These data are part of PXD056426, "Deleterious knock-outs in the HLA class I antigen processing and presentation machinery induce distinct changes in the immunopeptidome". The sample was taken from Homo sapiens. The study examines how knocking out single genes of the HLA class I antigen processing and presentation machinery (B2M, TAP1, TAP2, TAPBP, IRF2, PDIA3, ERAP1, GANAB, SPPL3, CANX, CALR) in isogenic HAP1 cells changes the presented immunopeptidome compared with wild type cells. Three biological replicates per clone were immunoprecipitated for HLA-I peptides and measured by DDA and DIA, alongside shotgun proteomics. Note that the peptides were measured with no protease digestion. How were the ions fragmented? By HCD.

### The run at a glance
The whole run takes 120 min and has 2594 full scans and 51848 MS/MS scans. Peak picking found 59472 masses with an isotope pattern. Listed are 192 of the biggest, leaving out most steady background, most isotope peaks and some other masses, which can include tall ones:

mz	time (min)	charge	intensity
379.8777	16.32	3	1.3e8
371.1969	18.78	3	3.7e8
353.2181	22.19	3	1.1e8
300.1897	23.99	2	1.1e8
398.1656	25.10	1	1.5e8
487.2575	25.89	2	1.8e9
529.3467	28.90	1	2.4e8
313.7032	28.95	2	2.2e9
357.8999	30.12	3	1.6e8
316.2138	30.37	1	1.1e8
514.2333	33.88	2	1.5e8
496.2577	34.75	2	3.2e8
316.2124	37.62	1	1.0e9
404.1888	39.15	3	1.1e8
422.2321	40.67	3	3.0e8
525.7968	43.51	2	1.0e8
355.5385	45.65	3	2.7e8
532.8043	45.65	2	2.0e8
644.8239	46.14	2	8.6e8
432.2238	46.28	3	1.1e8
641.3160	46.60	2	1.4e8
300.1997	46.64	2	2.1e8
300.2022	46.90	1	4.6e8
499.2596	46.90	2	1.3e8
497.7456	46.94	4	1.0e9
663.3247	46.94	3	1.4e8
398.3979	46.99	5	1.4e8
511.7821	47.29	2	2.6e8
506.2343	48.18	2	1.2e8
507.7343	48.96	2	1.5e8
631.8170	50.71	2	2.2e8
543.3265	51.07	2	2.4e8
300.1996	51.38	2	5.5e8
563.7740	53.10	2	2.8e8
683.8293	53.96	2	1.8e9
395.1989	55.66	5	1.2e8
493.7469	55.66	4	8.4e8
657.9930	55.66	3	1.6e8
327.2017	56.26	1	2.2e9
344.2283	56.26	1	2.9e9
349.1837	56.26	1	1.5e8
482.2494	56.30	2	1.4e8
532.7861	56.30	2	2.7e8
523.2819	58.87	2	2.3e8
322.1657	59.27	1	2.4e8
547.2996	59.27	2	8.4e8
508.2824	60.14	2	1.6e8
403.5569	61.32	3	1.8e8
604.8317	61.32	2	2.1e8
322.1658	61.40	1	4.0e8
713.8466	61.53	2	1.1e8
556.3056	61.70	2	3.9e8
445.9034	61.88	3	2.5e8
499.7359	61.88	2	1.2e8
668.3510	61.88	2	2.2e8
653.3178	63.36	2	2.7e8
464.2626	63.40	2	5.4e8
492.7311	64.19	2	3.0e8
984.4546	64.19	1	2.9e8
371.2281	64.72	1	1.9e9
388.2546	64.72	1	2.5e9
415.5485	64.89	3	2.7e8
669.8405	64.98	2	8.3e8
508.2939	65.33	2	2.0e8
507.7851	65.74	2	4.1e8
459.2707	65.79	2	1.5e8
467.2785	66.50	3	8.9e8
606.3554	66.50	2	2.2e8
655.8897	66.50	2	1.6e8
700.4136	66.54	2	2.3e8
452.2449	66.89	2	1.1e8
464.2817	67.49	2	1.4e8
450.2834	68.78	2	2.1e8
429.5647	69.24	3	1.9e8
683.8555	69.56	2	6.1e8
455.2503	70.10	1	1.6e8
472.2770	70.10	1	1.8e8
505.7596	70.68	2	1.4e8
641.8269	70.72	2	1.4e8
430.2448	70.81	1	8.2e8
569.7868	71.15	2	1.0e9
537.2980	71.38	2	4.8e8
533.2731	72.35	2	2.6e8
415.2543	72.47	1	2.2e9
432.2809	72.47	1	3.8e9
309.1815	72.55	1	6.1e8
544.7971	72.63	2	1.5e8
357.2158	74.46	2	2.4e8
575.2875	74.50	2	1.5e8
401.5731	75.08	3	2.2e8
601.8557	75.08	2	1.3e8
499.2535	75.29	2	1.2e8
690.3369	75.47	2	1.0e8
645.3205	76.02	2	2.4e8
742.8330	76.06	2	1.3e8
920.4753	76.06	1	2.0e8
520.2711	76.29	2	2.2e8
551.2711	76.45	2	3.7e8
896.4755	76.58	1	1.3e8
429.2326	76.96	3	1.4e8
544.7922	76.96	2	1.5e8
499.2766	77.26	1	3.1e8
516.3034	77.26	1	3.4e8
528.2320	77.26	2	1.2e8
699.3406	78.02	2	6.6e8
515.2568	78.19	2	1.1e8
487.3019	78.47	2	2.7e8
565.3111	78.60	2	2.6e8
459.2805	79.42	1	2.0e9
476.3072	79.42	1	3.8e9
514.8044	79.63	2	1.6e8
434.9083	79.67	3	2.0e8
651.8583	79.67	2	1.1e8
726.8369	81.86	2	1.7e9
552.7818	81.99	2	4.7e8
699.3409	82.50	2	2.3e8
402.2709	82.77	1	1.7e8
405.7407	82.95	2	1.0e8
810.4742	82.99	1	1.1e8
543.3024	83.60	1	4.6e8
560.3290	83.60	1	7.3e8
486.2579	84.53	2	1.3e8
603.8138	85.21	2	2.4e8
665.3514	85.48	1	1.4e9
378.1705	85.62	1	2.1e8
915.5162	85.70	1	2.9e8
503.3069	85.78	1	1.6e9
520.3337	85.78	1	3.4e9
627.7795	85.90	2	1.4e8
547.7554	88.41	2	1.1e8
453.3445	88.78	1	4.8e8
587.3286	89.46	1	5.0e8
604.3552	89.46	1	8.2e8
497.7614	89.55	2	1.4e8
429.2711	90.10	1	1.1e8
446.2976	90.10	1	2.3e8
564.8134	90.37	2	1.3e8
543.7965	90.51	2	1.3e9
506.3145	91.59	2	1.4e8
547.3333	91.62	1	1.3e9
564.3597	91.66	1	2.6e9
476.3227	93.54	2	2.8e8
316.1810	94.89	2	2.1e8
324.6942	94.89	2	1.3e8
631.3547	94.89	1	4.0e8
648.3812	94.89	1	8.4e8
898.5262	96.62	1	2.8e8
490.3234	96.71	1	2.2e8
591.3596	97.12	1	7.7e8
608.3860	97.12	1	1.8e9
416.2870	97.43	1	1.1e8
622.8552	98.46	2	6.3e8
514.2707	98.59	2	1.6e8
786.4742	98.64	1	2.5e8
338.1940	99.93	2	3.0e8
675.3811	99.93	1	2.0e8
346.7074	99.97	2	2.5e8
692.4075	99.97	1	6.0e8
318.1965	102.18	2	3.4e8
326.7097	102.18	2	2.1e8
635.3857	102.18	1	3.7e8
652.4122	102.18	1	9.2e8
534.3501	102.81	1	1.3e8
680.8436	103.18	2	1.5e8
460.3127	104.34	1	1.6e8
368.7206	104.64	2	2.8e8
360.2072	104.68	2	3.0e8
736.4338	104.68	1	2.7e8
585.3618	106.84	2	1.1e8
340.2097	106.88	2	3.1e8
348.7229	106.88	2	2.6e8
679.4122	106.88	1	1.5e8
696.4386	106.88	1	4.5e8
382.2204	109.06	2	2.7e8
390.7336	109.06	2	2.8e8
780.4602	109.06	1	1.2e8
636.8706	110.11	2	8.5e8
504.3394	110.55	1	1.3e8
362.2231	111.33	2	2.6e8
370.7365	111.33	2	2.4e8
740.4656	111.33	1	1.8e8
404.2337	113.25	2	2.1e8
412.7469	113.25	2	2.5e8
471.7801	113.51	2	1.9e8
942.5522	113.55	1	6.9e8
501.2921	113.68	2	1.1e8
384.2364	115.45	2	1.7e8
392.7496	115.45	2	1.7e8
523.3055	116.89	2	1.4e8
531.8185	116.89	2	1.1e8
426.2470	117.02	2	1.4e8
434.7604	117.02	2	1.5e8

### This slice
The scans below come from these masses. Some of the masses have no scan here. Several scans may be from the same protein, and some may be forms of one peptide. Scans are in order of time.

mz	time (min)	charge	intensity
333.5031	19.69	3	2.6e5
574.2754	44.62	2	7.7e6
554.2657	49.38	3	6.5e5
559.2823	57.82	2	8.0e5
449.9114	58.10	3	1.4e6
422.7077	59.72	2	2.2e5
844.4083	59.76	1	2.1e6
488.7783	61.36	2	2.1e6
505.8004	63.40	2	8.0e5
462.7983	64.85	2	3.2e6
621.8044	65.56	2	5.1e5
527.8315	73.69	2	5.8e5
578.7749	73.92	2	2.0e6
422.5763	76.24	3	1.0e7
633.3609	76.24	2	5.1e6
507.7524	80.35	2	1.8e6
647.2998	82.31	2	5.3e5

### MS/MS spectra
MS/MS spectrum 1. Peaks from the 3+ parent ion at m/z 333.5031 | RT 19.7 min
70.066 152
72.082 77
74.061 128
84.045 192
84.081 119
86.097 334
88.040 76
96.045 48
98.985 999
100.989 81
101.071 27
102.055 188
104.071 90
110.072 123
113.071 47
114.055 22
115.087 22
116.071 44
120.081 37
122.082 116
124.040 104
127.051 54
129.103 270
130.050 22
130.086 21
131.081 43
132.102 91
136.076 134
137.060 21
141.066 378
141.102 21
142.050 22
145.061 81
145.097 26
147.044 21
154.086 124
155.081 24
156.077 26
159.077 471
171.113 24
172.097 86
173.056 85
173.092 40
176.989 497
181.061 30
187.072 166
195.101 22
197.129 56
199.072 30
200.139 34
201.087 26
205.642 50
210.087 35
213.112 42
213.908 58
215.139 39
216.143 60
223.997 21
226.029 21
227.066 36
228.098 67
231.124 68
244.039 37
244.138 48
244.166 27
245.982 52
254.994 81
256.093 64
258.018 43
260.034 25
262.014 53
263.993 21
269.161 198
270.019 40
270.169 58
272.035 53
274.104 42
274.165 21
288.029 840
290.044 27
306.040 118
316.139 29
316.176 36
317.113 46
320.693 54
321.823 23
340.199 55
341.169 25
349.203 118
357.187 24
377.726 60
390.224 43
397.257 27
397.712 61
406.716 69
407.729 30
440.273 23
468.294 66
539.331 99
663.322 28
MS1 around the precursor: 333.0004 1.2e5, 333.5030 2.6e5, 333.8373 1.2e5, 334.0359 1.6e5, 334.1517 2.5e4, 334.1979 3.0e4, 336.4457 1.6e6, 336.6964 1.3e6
First choice: GEDGTAAKHL [confident, 99%]
Protein: Midasin (MDN1, Q9NU22)
Fragment matches: 74.061 (immonium T) | 84.045 (immonium E-H2O) | 84.081 (immonium K-NH3) | 86.097 (immonium L/I) | 88.040 (immonium D) | 102.055 (immonium E) | 110.072 (immonium H) | 132.102 (y1) | 159.077 (a2) | 187.072 (b2) | 269.161 (y2) | 270.169 (y5 2+) | 274.104 (a3) | 320.693 (y6 2+) | 340.199 (y7-H2O 2+) | 349.203 (y7 2+) | 397.257 (y3) | 397.712 (y8-H2O 2+) | 406.716 (y8 2+) | 468.294 (y4) | 539.331 (y5)

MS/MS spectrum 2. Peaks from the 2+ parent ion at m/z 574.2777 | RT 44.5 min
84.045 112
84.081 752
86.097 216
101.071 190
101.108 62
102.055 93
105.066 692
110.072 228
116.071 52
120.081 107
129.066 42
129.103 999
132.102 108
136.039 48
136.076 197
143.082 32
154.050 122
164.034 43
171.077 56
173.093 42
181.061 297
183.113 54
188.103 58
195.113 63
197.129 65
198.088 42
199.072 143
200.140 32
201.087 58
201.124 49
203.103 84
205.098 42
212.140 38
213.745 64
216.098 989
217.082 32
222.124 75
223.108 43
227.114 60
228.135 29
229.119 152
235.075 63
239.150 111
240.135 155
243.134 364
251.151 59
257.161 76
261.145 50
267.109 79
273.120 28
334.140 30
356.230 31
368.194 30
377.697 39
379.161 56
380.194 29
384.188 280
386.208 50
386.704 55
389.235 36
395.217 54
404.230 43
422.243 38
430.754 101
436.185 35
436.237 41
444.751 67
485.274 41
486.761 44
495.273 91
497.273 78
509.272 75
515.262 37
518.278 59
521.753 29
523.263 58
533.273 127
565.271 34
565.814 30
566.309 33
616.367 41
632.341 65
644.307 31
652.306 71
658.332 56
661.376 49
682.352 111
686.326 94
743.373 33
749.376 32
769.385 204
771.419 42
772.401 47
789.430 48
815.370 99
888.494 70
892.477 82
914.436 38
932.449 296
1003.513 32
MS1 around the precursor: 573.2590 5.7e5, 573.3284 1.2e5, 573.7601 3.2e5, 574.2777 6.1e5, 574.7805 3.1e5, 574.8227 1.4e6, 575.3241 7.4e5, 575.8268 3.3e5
First choice: SQYSGQLHEV [confident, 99%]
Protein: Oxysterol-binding protein-related protein 10 (OSBPL10, Q9BXB5)
Fragment matches: 84.045 (immonium E-H2O) | 86.097 (immonium L/I) | 101.071 (immonium Q) | 102.055 (immonium E) | 110.072 (immonium H) | 136.076 (immonium Y) | 188.103 (a2) | 198.088 (b2-H2O) | 199.072 (b2-NH3) | 216.098 (b2) | 229.119 (y2-H2O) | 273.120 (internal SGQ) | 379.161 (b3) | 380.194 (internal LHE) | 384.188 (y3) | 436.185 (internal QYSG) | 497.273 (y4) | 521.753 (y9-H2O 2+) | 565.271 (p-H2O 2+) | 682.352 (y6) | 769.385 (y7) | 914.436 (y8-H2O) | 932.449 (y8)
Further peaks fit a co-eluting peptide: KQFEKQVEL (2+), giving 132.102 (y1) | 257.161 (b2) | 261.145 (y2) | 404.230 (b3) | 533.273 (b4) | 616.367 (y5) | 789.430 (b6) | 888.494 (b7) | 892.477 (y7)

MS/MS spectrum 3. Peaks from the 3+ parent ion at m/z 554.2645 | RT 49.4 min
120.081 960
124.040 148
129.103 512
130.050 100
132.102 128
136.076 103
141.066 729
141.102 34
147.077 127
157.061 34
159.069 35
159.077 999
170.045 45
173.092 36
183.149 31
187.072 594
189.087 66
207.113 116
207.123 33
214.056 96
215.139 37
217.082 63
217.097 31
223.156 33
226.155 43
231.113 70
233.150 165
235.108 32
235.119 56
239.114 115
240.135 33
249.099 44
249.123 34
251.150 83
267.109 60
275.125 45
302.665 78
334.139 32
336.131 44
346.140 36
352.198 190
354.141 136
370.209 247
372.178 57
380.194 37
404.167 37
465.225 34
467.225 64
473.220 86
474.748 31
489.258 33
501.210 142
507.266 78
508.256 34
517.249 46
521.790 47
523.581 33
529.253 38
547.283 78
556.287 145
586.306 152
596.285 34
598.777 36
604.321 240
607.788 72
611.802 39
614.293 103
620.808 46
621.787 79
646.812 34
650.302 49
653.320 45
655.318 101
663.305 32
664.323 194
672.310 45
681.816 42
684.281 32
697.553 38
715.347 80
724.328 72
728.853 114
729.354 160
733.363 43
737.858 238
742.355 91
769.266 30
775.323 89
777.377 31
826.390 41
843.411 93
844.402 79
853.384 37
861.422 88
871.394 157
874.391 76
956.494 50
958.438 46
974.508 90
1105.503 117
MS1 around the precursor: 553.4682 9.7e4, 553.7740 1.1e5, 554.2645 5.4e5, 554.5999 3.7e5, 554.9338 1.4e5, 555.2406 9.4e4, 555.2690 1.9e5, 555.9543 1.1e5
First choice: GEFSEHLQEPHHTL [confident, 99%]
Protein: AP-3 complex subunit delta-1 (AP3D1, O14617)
Fragment matches: 120.081 (immonium F) | 132.102 (y1) | 159.077 (a2) | 187.072 (b2) | 189.087 (internal SE-CO) | 207.113 (internal FS-CO) | 207.123 (internal PH-CO) | 215.139 (y2-H2O) | 217.082 (internal SE) | 217.097 (internal FS-H2O) | 223.156 (internal HL-CO) | 233.150 (y2) | 235.108 (internal FS) | 235.119 (internal PH) | 239.114 (internal HT) | 249.099 (internal EH-H2O) | 251.150 (internal HL) | 267.109 (internal EH) | 275.125 (internal HH) | 302.665 (y5 2+) | 334.139 (b3) | 336.131 (internal SEH-H2O) | 352.198 (y3-H2O) | 354.141 (internal SEH) | 370.209 (y3) | 372.178 (internal PHH) | 380.194 (internal EHL) | 467.225 (internal SEHL) | 489.258 (y4-H2O) | 501.210 (internal FSEH) | 507.266 (y4) | 547.283 (y9-H2O 2+) | 556.287 (y9 2+) | 586.306 (y5-H2O) | 604.321 (y5) | 611.802 (y10-H2O 2+) | 620.808 (y10 2+) | 655.318 (y11-H2O 2+) | 664.323 (y11 2+) | 715.347 (y6-H2O) | 728.853 (y12-H2O 2+) | 729.354 (y12-H2O 2+ isotope) | 733.363 (y6) | 737.858 (y12 2+) | 843.411 (y7-H2O) | 844.402 (y7-NH3) | 861.422 (y7) | 956.494 (y8-H2O) | 974.508 (y8)

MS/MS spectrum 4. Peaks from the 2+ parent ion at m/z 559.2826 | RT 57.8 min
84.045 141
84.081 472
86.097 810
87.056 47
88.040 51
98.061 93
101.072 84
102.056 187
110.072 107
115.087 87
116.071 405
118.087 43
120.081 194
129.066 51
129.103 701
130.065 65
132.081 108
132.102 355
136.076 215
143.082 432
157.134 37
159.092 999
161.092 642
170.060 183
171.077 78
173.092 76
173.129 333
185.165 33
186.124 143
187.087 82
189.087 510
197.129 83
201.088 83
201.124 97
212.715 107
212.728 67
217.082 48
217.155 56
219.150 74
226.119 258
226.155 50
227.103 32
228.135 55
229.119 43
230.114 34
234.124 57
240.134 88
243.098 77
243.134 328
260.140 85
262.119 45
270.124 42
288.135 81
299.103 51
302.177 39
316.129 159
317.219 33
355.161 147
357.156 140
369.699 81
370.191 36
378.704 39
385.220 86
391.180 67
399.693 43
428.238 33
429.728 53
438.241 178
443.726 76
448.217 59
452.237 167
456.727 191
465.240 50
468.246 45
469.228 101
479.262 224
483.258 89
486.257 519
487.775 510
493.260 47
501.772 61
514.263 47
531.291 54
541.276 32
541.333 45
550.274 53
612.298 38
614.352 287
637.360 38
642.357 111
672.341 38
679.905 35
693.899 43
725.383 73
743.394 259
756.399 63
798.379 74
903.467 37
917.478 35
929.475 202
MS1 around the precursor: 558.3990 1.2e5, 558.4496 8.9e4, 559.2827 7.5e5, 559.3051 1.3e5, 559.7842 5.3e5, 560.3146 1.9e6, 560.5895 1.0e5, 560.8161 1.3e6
First choice: STWEKPQEL [confident, 99%]
Protein: Transcription elongation regulator 1 (TCERG1, O14776)
Fragment matches: 84.045 (immonium E-H2O) | 84.081 (immonium K-NH3) | 86.097 (immonium L/I) | 101.072 (immonium Q) | 102.056 (immonium E) | 132.102 (y1) | 159.092 (immonium W) | 161.092 (a2) | 171.077 (b2-H2O) | 189.087 (b2) | 243.134 (y2-H2O) | 355.161 (internal PQE) | 357.156 (b3-H2O) | 456.727 (y7-NH3 2+) | 465.240 (y7 2+) | 468.246 (y4-H2O) | 469.228 (y4-NH3) | 483.258 (internal EKPQ) | 486.257 (y4) | 541.276 (internal WEKP) | 550.274 (p-H2O 2+) | 614.352 (y5) | 725.383 (y6-H2O) | 743.394 (y6) | 929.475 (y7)

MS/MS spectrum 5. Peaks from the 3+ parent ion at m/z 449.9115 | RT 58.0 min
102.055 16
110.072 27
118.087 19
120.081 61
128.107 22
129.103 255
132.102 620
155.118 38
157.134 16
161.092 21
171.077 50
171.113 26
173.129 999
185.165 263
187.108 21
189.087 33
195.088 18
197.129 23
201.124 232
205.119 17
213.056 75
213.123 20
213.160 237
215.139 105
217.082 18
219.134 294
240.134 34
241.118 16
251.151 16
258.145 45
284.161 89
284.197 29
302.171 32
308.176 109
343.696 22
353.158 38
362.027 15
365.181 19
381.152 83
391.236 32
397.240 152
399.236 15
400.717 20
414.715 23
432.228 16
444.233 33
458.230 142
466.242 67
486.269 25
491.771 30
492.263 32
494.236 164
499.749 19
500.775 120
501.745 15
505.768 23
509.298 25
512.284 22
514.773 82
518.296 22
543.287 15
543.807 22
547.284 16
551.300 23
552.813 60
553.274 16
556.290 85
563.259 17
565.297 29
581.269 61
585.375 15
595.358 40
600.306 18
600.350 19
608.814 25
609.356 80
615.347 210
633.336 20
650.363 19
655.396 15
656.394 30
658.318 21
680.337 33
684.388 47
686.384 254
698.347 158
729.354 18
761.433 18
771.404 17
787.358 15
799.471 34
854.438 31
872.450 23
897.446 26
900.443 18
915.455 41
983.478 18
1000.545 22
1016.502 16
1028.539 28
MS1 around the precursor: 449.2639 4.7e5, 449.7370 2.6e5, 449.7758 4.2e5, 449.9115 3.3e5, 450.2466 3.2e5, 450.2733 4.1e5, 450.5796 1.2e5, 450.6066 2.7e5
First choice: KEAERDVSLTSL [confident, 99%]
Protein: Gem-associated protein 4 (GEMIN4, P57678)
Fragment matches: 102.055 (immonium E) | 132.102 (y1) | 201.124 (y2-H2O) | 219.134 (y2) | 240.134 (b2-H2O) | 241.118 (b2-NH3) | 258.145 (b2) | 302.171 (y3-H2O) | 365.181 (b6 2+) | 414.715 (b7 2+) | 444.233 (p-NH3 3+) | 458.230 (b4) | 505.768 (b9-H2O 2+) | 514.773 (b9 2+) | 556.290 (b10-H2O 2+) | 565.297 (b10 2+) | 600.306 (b11-NH3 2+) | 608.814 (b11 2+) | 729.354 (b6) | 897.446 (b8-H2O) | 915.455 (b8) | 1000.545 (a9) | 1028.539 (b9)

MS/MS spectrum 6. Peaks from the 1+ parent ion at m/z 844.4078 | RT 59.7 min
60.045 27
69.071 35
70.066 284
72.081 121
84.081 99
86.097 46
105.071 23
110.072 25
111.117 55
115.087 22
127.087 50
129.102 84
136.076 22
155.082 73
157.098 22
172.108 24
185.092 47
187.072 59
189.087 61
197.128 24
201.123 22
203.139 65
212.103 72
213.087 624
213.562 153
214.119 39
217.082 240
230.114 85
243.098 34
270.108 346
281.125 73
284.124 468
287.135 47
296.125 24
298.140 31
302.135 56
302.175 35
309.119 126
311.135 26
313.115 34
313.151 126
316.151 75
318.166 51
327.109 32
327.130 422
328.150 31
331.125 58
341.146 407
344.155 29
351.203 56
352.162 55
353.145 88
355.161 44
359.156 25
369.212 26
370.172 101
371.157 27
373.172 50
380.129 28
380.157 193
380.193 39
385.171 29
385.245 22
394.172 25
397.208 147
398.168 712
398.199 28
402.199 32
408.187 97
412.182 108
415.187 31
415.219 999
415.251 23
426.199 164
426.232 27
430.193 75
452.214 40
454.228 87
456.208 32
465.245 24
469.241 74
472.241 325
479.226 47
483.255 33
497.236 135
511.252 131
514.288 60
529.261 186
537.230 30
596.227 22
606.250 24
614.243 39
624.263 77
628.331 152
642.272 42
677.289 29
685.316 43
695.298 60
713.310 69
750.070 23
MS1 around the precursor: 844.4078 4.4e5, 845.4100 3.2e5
First choice: SEVGGPDAL [confident, 99%]
Protein: Isoleucine--tRNA ligase, mitochondrial (IARS2, Q9NSE4)
Fragment matches: 60.045 (a1) | 70.066 (immonium P) | 72.081 (immonium V) | 86.097 (immonium L/I) | 189.087 (a2) | 203.139 (y2) | 212.103 (internal GGP) | 214.119 (internal VGG) | 217.082 (b2) | 270.108 (internal GPD) | 284.124 (internal PDA) | 316.151 (b3) | 318.166 (y3) | 327.130 (internal GGPD) | 341.146 (internal GPDA) | 355.161 (b4-H2O) | 373.172 (b4) | 397.208 (y4-H2O) | 402.199 (a5) | 412.182 (b5-H2O) | 415.219 (y4) | 430.193 (b5) | 454.228 (y5-H2O) | 472.241 (y5) | 511.252 (y6-H2O) | 529.261 (y6) | 624.263 (b7-H2O) | 628.331 (y7) | 642.272 (b7) | 685.316 (a8) | 695.298 (b8-H2O) | 713.310 (b8)

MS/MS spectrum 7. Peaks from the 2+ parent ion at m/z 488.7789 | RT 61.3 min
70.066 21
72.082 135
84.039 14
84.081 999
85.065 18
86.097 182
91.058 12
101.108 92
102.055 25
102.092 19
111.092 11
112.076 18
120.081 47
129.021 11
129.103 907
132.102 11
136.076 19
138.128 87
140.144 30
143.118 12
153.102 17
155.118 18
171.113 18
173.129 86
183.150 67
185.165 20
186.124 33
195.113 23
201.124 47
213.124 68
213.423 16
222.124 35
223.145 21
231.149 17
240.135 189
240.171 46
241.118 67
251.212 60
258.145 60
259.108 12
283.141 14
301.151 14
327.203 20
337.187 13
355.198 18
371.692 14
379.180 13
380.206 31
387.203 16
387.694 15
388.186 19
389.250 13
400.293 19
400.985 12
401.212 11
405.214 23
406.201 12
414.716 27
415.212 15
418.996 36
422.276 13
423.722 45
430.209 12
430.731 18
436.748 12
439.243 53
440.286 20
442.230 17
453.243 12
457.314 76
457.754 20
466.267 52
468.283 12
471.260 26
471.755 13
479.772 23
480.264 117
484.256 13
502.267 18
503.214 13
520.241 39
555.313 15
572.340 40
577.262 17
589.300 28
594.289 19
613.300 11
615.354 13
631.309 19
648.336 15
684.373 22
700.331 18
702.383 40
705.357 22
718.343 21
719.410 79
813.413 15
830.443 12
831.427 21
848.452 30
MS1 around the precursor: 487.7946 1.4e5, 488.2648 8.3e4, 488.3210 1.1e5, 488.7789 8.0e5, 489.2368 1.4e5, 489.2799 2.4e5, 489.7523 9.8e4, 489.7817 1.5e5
First choice: KSIKDFPAA [probable, 95%]
Protein: Solute carrier organic anion transporter family member 4C1 (SLCO4C1, Q6ZQN7)
Fragment matches: 70.066 (immonium P) | 84.081 (immonium K-NH3) | 86.097 (immonium L/I) | 101.108 (a1) | 120.081 (immonium F) | 240.135 (y3-H2O) | 258.145 (y3) | 387.203 (y4-H2O) | 405.214 (y4) | 440.286 (b4-NH3) | 457.314 (b4) | 479.772 (p-H2O 2+) | 480.264 (p-NH3 2+) | 520.241 (y5) | 555.313 (b5-NH3) | 572.340 (b5) | 631.309 (y6-NH3) | 648.336 (y6) | 702.383 (b6-NH3) | 719.410 (b6) | 830.443 (y8-H2O) | 831.427 (y8-NH3) | 848.452 (y8)

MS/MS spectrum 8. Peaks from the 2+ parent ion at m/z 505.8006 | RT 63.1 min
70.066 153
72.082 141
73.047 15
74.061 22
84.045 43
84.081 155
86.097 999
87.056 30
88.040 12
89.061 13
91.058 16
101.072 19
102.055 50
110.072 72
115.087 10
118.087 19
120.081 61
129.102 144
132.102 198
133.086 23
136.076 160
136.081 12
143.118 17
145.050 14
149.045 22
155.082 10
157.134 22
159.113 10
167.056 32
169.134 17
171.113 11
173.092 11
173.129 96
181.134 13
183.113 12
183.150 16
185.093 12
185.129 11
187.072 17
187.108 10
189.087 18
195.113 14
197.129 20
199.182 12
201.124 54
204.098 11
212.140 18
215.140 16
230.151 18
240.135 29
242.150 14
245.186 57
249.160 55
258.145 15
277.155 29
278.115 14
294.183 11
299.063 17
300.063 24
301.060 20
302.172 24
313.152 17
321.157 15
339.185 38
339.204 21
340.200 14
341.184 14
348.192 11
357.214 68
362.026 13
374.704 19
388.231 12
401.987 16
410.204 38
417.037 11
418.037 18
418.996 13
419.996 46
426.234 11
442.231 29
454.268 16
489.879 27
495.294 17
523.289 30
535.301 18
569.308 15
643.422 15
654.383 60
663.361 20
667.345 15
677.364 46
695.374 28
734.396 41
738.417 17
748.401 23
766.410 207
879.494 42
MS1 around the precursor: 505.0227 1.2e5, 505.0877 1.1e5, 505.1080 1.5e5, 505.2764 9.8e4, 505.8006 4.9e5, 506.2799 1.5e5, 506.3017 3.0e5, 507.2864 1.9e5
First choice: KEVPPGSAII [confident, 99%]
Protein: Mediator of DNA damage checkpoint protein 1 (MDC1, Q14676)
Fragment matches: 70.066 (immonium P) | 72.082 (immonium V) | 84.045 (immonium E-H2O) | 84.081 (immonium K-NH3) | 86.097 (immonium L/I) | 102.055 (immonium E) | 132.102 (y1) | 155.082 (internal PG) | 157.134 (internal AI-CO) | 169.134 (internal VP-CO) | 185.129 (internal AI) | 195.113 (internal PP) | 197.129 (internal VP) | 230.151 (a2) | 240.135 (b2-H2O) | 245.186 (y2) | 258.145 (b2) | 294.183 (internal VPP) | 313.152 (internal PGSA) | 339.185 (b7-H2O 2+) | 339.204 (b3-H2O) | 348.192 (b7 2+) | 357.214 (b3) | 374.704 (b8-H2O 2+) | 410.204 (internal PPGSA) | 426.234 (internal PGSAI) | 454.268 (b4) | 523.289 (internal PPGSAI) | 654.383 (y7) | 677.364 (b7-H2O) | 695.374 (b7) | 738.417 (a8) | 748.401 (b8-H2O) | 766.410 (b8) | 879.494 (b9)

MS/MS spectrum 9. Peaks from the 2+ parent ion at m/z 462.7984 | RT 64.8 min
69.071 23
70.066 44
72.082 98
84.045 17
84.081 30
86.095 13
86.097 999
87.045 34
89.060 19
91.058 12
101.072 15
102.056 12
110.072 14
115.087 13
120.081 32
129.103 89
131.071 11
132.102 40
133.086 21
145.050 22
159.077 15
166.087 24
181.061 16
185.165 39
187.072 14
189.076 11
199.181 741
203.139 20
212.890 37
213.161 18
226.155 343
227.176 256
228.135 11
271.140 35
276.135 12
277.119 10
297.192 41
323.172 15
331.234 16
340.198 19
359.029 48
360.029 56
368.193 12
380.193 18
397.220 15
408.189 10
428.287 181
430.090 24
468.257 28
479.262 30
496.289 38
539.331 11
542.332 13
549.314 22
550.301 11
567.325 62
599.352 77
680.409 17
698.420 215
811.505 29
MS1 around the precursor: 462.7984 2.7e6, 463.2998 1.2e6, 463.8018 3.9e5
First choice: IIVGNPKAL [confident, 99%]
Protein: Regulator of nonsense transcripts 1 (UPF1, Q92900)
Fragment matches: 70.066 (immonium P) | 72.082 (immonium V) | 84.081 (immonium K-NH3) | 86.097 (immonium L/I) | 132.102 (y1) | 185.165 (internal IV-CO) | 199.181 (a2) | 203.139 (y2) | 213.161 (internal IV) | 226.155 (internal PK) | 227.176 (b2) | 271.140 (internal VGN) | 297.192 (internal PKA) | 331.234 (y3) | 340.198 (internal NPK) | 368.193 (internal VGNP) | 397.220 (internal GNPK) | 428.287 (y4) | 542.332 (y5) | 599.352 (y6) | 698.420 (y7) | 811.505 (y8)

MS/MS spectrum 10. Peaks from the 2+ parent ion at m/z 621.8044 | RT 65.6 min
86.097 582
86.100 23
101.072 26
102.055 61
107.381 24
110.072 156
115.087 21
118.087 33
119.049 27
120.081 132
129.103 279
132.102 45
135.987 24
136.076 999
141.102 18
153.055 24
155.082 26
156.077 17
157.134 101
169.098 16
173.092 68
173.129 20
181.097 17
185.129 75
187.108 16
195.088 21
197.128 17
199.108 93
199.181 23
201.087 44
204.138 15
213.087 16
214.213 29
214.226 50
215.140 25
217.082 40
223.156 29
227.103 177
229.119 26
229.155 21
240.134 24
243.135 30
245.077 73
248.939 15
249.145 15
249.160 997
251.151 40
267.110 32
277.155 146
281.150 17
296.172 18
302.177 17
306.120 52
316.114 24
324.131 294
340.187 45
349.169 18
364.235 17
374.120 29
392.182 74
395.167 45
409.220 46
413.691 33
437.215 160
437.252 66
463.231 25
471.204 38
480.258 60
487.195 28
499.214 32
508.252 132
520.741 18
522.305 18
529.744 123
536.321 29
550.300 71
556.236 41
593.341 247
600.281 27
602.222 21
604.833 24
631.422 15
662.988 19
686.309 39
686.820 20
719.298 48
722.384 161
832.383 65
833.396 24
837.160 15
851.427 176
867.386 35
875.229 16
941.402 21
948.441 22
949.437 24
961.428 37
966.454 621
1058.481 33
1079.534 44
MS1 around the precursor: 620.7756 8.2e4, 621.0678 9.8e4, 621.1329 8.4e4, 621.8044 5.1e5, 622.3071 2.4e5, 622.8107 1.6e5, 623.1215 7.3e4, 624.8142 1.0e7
First choice: YIDEEGVRYV [confident, 99%]
Protein: Histone deacetylase complex subunit SAP130 (SAP130, Q9H0E3)
Fragment matches: 86.097 (immonium L/I) | 102.055 (immonium E) | 118.087 (y1) | 136.076 (immonium Y) | 217.082 (internal DE-CO) | 229.119 (internal ID) | 245.077 (internal DE) | 249.160 (a2) | 277.155 (b2) | 281.150 (y2) | 316.114 (internal EEG) | 374.120 (internal DEE) | 392.182 (b3) | 437.252 (y3) | 536.321 (y4) | 593.341 (y5) | 722.384 (y6) | 851.427 (y7) | 948.441 (y8-H2O) | 949.437 (y8-H2O isotope) | 966.454 (y8) | 1079.534 (y9)

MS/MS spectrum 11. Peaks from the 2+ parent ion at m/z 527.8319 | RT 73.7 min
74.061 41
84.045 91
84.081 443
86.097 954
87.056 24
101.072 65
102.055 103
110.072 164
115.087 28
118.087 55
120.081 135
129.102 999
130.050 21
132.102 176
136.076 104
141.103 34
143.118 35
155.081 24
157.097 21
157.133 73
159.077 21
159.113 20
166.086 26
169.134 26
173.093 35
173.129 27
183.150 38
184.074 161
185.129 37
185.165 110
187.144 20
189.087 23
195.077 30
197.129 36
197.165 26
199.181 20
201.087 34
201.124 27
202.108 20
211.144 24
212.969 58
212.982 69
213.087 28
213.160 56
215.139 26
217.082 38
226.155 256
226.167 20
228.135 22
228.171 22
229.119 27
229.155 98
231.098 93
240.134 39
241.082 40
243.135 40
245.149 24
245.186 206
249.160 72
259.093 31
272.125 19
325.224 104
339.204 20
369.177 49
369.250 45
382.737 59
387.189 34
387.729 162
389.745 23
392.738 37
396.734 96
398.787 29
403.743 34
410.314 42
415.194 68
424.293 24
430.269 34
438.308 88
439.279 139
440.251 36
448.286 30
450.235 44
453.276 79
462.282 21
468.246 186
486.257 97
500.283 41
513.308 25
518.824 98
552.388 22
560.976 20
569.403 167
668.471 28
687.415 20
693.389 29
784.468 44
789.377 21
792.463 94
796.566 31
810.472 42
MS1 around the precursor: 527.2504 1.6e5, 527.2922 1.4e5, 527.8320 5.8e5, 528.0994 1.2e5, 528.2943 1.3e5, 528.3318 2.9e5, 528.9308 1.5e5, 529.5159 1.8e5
First choice: EEKVPKVIL [confident, 99%]
Protein: Mediator of DNA damage checkpoint protein 1 (MDC1, Q14676)
Fragment matches: 84.045 (immonium E-H2O) | 84.081 (immonium K-NH3) | 86.097 (immonium L/I) | 102.055 (a1) | 132.102 (y1) | 231.098 (a2) | 241.082 (b2-H2O) | 245.186 (y2) | 259.093 (b2) | 325.224 (internal KVP) | 369.177 (b3-H2O) | 387.189 (b3) | 396.734 (b7-H2O 2+) | 398.787 (y7 2+) | 424.293 (internal VPKV) | 438.308 (internal PKVI) | 453.276 (b8-H2O 2+) | 462.282 (b8 2+) | 468.246 (b4-H2O) | 486.257 (b4) | 518.824 (p-H2O 2+) | 569.403 (y5) | 668.471 (y6) | 693.389 (b6-H2O) | 792.463 (b7-H2O) | 796.566 (y7) | 810.472 (b7)

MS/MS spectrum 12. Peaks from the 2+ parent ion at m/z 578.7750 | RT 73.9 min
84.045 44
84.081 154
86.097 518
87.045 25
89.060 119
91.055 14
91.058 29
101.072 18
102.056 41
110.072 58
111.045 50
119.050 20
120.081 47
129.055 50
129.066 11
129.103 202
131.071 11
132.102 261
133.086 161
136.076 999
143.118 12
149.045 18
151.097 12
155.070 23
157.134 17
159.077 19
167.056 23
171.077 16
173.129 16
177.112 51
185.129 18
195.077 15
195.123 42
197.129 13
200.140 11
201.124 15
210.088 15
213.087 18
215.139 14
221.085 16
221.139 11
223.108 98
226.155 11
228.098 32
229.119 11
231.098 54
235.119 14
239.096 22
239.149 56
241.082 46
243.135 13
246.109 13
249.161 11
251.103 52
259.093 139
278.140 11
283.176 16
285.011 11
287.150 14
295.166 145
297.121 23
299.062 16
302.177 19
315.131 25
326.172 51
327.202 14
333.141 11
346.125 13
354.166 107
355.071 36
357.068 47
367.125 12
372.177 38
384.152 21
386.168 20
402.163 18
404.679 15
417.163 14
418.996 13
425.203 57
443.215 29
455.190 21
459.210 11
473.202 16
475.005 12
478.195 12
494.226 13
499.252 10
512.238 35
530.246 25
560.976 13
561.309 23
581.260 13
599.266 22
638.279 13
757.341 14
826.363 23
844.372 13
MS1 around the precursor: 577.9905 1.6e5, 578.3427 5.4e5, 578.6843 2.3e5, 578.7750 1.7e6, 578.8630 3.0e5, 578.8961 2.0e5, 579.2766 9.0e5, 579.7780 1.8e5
First choice: EEIASSGTSYL [confident, 99%]
Protein: Regulator of nonsense transcripts 1 (UPF1, Q92900)
Fragment matches: 84.045 (immonium E-H2O) | 86.097 (immonium L/I) | 102.056 (a1) | 132.102 (y1) | 136.076 (immonium Y) | 157.134 (internal IA-CO) | 159.077 (internal AS) | 185.129 (internal IA) | 215.139 (internal EI-CO) | 223.108 (internal SY-CO) | 228.098 (internal ASS-H2O) | 231.098 (a2) | 241.082 (b2-H2O) | 243.135 (internal EI) | 246.109 (internal ASS) | 251.103 (internal SY) | 259.093 (b2) | 295.166 (y2) | 333.141 (internal SSGT) | 354.166 (b3-H2O) | 372.177 (b3) | 425.203 (b4-H2O) | 443.215 (b4) | 512.238 (b5-H2O) | 530.246 (b5) | 599.266 (b6-H2O) | 757.341 (b8-H2O) | 844.372 (b9-H2O)

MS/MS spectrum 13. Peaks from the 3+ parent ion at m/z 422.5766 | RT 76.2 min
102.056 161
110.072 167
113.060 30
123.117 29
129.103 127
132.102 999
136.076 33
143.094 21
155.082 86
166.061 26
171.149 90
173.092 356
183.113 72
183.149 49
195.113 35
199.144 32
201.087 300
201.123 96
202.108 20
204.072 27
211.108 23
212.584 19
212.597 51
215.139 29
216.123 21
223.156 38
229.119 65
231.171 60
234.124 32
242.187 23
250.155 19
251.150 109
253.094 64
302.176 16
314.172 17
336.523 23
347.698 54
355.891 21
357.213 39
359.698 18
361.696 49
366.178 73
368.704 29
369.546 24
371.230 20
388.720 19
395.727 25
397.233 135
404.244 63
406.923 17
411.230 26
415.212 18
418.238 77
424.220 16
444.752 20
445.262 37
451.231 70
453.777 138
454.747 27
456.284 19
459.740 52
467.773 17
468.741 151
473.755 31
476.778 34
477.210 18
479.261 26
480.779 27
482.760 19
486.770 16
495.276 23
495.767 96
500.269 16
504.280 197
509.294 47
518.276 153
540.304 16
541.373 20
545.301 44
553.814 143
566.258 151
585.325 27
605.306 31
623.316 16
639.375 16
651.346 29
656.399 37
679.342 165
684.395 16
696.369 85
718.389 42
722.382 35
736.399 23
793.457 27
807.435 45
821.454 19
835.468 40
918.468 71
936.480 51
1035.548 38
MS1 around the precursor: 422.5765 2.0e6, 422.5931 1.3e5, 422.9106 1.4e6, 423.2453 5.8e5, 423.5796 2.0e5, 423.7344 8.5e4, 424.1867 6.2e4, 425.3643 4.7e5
First choice: AELHDLKEVVL [confident, 99%]
Protein: Paladin (PALD1, Q9ULE6)
Fragment matches: 102.056 (immonium E) | 110.072 (immonium H) | 132.102 (y1) | 171.149 (internal VV-CO) | 173.092 (a2) | 199.144 (internal VV) | 201.087 (b2) | 201.123 (internal DL-CO) | 223.156 (internal LH-CO) | 229.119 (internal DL) | 231.171 (y2) | 242.187 (internal LK) | 251.150 (internal LH) | 253.094 (internal HD) | 314.172 (b3) | 357.213 (internal DLK) | 366.178 (internal LHD) | 371.230 (internal LKE) | 451.231 (b4) | 456.284 (internal KEVV) | 459.740 (b8-H2O 2+) | 467.773 (y8-H2O 2+) | 468.741 (b8 2+) | 476.778 (y8 2+) | 479.261 (internal LHDL) | 518.276 (b9 2+) | 566.258 (b5) | 651.346 (a6) | 679.342 (b6) | 807.435 (b7) | 918.468 (b8-H2O) | 936.480 (b8) | 1035.548 (b9)

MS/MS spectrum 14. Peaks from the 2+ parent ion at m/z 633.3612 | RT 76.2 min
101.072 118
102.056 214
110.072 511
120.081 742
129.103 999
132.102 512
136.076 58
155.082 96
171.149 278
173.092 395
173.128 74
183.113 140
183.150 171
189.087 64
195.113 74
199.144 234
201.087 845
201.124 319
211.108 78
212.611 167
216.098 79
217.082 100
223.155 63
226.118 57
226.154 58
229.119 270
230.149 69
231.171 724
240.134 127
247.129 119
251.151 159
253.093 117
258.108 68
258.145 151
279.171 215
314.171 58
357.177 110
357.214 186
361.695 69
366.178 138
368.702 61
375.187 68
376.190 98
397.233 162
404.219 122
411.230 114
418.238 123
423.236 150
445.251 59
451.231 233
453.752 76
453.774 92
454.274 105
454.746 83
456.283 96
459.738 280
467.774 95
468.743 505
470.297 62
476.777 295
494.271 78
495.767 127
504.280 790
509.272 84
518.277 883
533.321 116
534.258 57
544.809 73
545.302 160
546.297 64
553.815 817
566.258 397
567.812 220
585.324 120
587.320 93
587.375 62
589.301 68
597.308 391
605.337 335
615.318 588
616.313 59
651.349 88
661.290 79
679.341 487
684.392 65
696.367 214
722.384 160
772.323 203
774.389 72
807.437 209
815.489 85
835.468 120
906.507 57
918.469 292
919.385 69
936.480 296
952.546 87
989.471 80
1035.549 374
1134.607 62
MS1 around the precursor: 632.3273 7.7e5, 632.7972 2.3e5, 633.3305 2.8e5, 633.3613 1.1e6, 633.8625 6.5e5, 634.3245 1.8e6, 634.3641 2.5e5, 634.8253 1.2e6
The same neutral mass as scan 13, in a different charge state and at about the same time. Shared peaks include that scan's b7, b8, b8 2+, b9, b9 2+, y1, y2 and y8 2+.
First choice: AELHDLKEVVL [confident, 99%]
Protein: Paladin (PALD1, Q9ULE6)
Fragment matches: 102.056 (immonium E) | 110.072 (immonium H) | 132.102 (y1) | 173.092 (a2) | 201.087 (b2) | 231.171 (y2) | 314.171 (b3) | 357.214 (internal DLK) | 366.178 (internal LHD) | 404.219 (b7 2+) | 423.236 (a4) | 451.231 (b4) | 456.283 (internal KEVV) | 459.738 (b8-H2O 2+) | 467.774 (y8-H2O 2+) | 468.743 (b8 2+) | 470.297 (internal LKEV) | 476.777 (y8 2+) | 494.271 (internal HDLK) | 509.272 (b9-H2O 2+) | 518.277 (b9 2+) | 533.321 (y9 2+) | 566.258 (b5) | 567.812 (b10 2+) | 587.375 (y5) | 651.349 (a6) | 679.341 (b6) | 807.437 (b7) | 815.489 (y7) | 918.469 (b8-H2O) | 936.480 (b8) | 952.546 (y8) | 1035.549 (b9) | 1134.607 (b10)

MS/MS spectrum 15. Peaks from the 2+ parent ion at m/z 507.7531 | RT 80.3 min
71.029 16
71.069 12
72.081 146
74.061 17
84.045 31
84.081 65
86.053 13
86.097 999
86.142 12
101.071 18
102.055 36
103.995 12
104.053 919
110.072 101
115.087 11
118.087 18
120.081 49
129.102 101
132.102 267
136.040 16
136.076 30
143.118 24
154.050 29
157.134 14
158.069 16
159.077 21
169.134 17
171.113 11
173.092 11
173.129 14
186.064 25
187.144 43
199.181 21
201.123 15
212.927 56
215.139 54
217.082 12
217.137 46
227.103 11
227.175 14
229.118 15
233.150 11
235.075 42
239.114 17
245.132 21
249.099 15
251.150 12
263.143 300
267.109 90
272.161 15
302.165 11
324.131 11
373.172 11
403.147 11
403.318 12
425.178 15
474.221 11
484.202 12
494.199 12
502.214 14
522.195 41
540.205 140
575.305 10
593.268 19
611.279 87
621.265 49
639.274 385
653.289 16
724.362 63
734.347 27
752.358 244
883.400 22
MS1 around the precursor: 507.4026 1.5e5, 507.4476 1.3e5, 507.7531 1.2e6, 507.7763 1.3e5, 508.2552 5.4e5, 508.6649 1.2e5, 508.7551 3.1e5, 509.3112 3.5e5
First choice: HEGTDVIML [confident, 99%]
Protein: AP-3 complex subunit delta-1 (AP3D1, O14617)
Fragment matches: 72.081 (immonium V) | 74.061 (immonium T) | 84.045 (immonium E-H2O) | 86.097 (immonium L/I) | 102.055 (immonium E) | 104.053 (immonium M) | 110.072 (immonium H) | 132.102 (y1) | 159.077 (internal GT) | 217.082 (internal TD) | 239.114 (a2) | 245.132 (y2-H2O) | 249.099 (b2-H2O) | 263.143 (y2) | 267.109 (b2) | 324.131 (b3) | 373.172 (internal GTDV) | 403.147 (internal EGTD) | 425.178 (b4) | 522.195 (b5-H2O) | 540.205 (b5) | 611.279 (a6) | 621.265 (b6-H2O) | 639.274 (b6) | 724.362 (a7) | 734.347 (b7-H2O) | 752.358 (b7) | 883.400 (b8)

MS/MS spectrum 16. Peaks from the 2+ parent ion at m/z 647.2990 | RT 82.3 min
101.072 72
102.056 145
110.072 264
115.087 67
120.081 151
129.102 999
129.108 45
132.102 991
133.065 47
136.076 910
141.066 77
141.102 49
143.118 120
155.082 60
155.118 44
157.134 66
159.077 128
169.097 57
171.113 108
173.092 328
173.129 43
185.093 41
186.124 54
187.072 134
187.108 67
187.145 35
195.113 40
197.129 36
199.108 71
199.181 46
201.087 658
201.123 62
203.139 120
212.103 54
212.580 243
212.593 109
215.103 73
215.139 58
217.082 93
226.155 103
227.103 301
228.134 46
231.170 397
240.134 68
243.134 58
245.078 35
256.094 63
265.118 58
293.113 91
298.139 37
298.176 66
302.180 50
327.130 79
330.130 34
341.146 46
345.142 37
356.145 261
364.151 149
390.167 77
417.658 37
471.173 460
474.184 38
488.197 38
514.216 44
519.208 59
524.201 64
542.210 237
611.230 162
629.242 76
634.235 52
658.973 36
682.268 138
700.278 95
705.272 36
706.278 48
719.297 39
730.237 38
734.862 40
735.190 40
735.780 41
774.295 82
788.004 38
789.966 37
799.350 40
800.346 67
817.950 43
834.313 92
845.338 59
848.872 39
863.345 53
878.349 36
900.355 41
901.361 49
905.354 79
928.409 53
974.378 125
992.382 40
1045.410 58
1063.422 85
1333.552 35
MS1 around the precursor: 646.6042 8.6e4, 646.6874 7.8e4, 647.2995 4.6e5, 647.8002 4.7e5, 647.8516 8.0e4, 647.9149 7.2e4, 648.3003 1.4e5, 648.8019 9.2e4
First choice: AEYPEEDASAVL [confident, 99%]
Protein: Katanin-interacting protein (KATNIP, O60303)
Fragment matches: 102.056 (immonium E) | 132.102 (y1) | 136.076 (immonium Y) | 173.092 (a2) | 201.087 (b2) | 231.170 (y2) | 345.142 (internal DASA) | 356.145 (internal PEE) | 364.151 (b3) | 390.167 (internal EYP) | 471.173 (internal PEED) | 519.208 (internal EYPE) | 542.210 (internal PEEDA) | 629.242 (internal PEEDAS) | 834.313 (b7) | 905.354 (b8) | 974.378 (b9-H2O) | 992.382 (b9) | 1045.410 (b10-H2O) | 1063.422 (b10)

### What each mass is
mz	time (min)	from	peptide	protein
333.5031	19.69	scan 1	GEDGTAAKHL	MDN1
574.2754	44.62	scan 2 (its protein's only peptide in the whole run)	SQYSGQLHEV	OSBPL10 (rests on one peptide)
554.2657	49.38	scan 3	GEFSEHLQEPHHTL	AP3D1
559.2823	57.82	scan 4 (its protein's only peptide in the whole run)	STWEKPQEL	TCERG1 (rests on one peptide)
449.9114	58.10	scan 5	KEAERDVSLTSL	GEMIN4
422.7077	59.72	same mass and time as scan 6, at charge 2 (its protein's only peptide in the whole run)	SEVGGPDAL	IARS2 (rests on one peptide)
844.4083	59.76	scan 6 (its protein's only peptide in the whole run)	SEVGGPDAL	IARS2 (rests on one peptide)
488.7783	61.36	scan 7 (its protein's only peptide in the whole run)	KSIKDFPAA	SLCO4C1 (rests on one peptide)
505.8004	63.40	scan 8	KEVPPGSAII	MDC1
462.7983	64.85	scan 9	IIVGNPKAL	UPF1
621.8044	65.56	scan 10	YIDEEGVRYV	SAP130
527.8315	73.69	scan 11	EEKVPKVIL	MDC1
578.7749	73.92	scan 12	EEIASSGTSYL	UPF1
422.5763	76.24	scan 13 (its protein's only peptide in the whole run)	AELHDLKEVVL	PALD1 (rests on one peptide)
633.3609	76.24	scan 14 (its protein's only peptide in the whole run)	AELHDLKEVVL	PALD1 (rests on one peptide)
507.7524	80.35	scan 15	HEGTDVIML	AP3D1
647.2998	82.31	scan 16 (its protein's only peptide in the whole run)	AEYPEEDASAVL	KATNIP (rests on one peptide)

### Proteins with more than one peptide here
- Scans 3 and 15: 2 peptides of AP-3 complex subunit delta-1 (AP3D1, O14617). These scans cover residues 103-111 and 490-503 of its 1153 residues.
- Scans 8 and 11: 2 peptides of Mediator of DNA damage checkpoint protein 1 (MDC1, Q14676). These scans cover residues 527-536 and 934-942 of its 2089 residues.
- Scans 9 and 12: 2 peptides of Regulator of nonsense transcripts 1 (UPF1, Q92900). These scans cover residues 766-776 and 882-890 of its 1129 residues.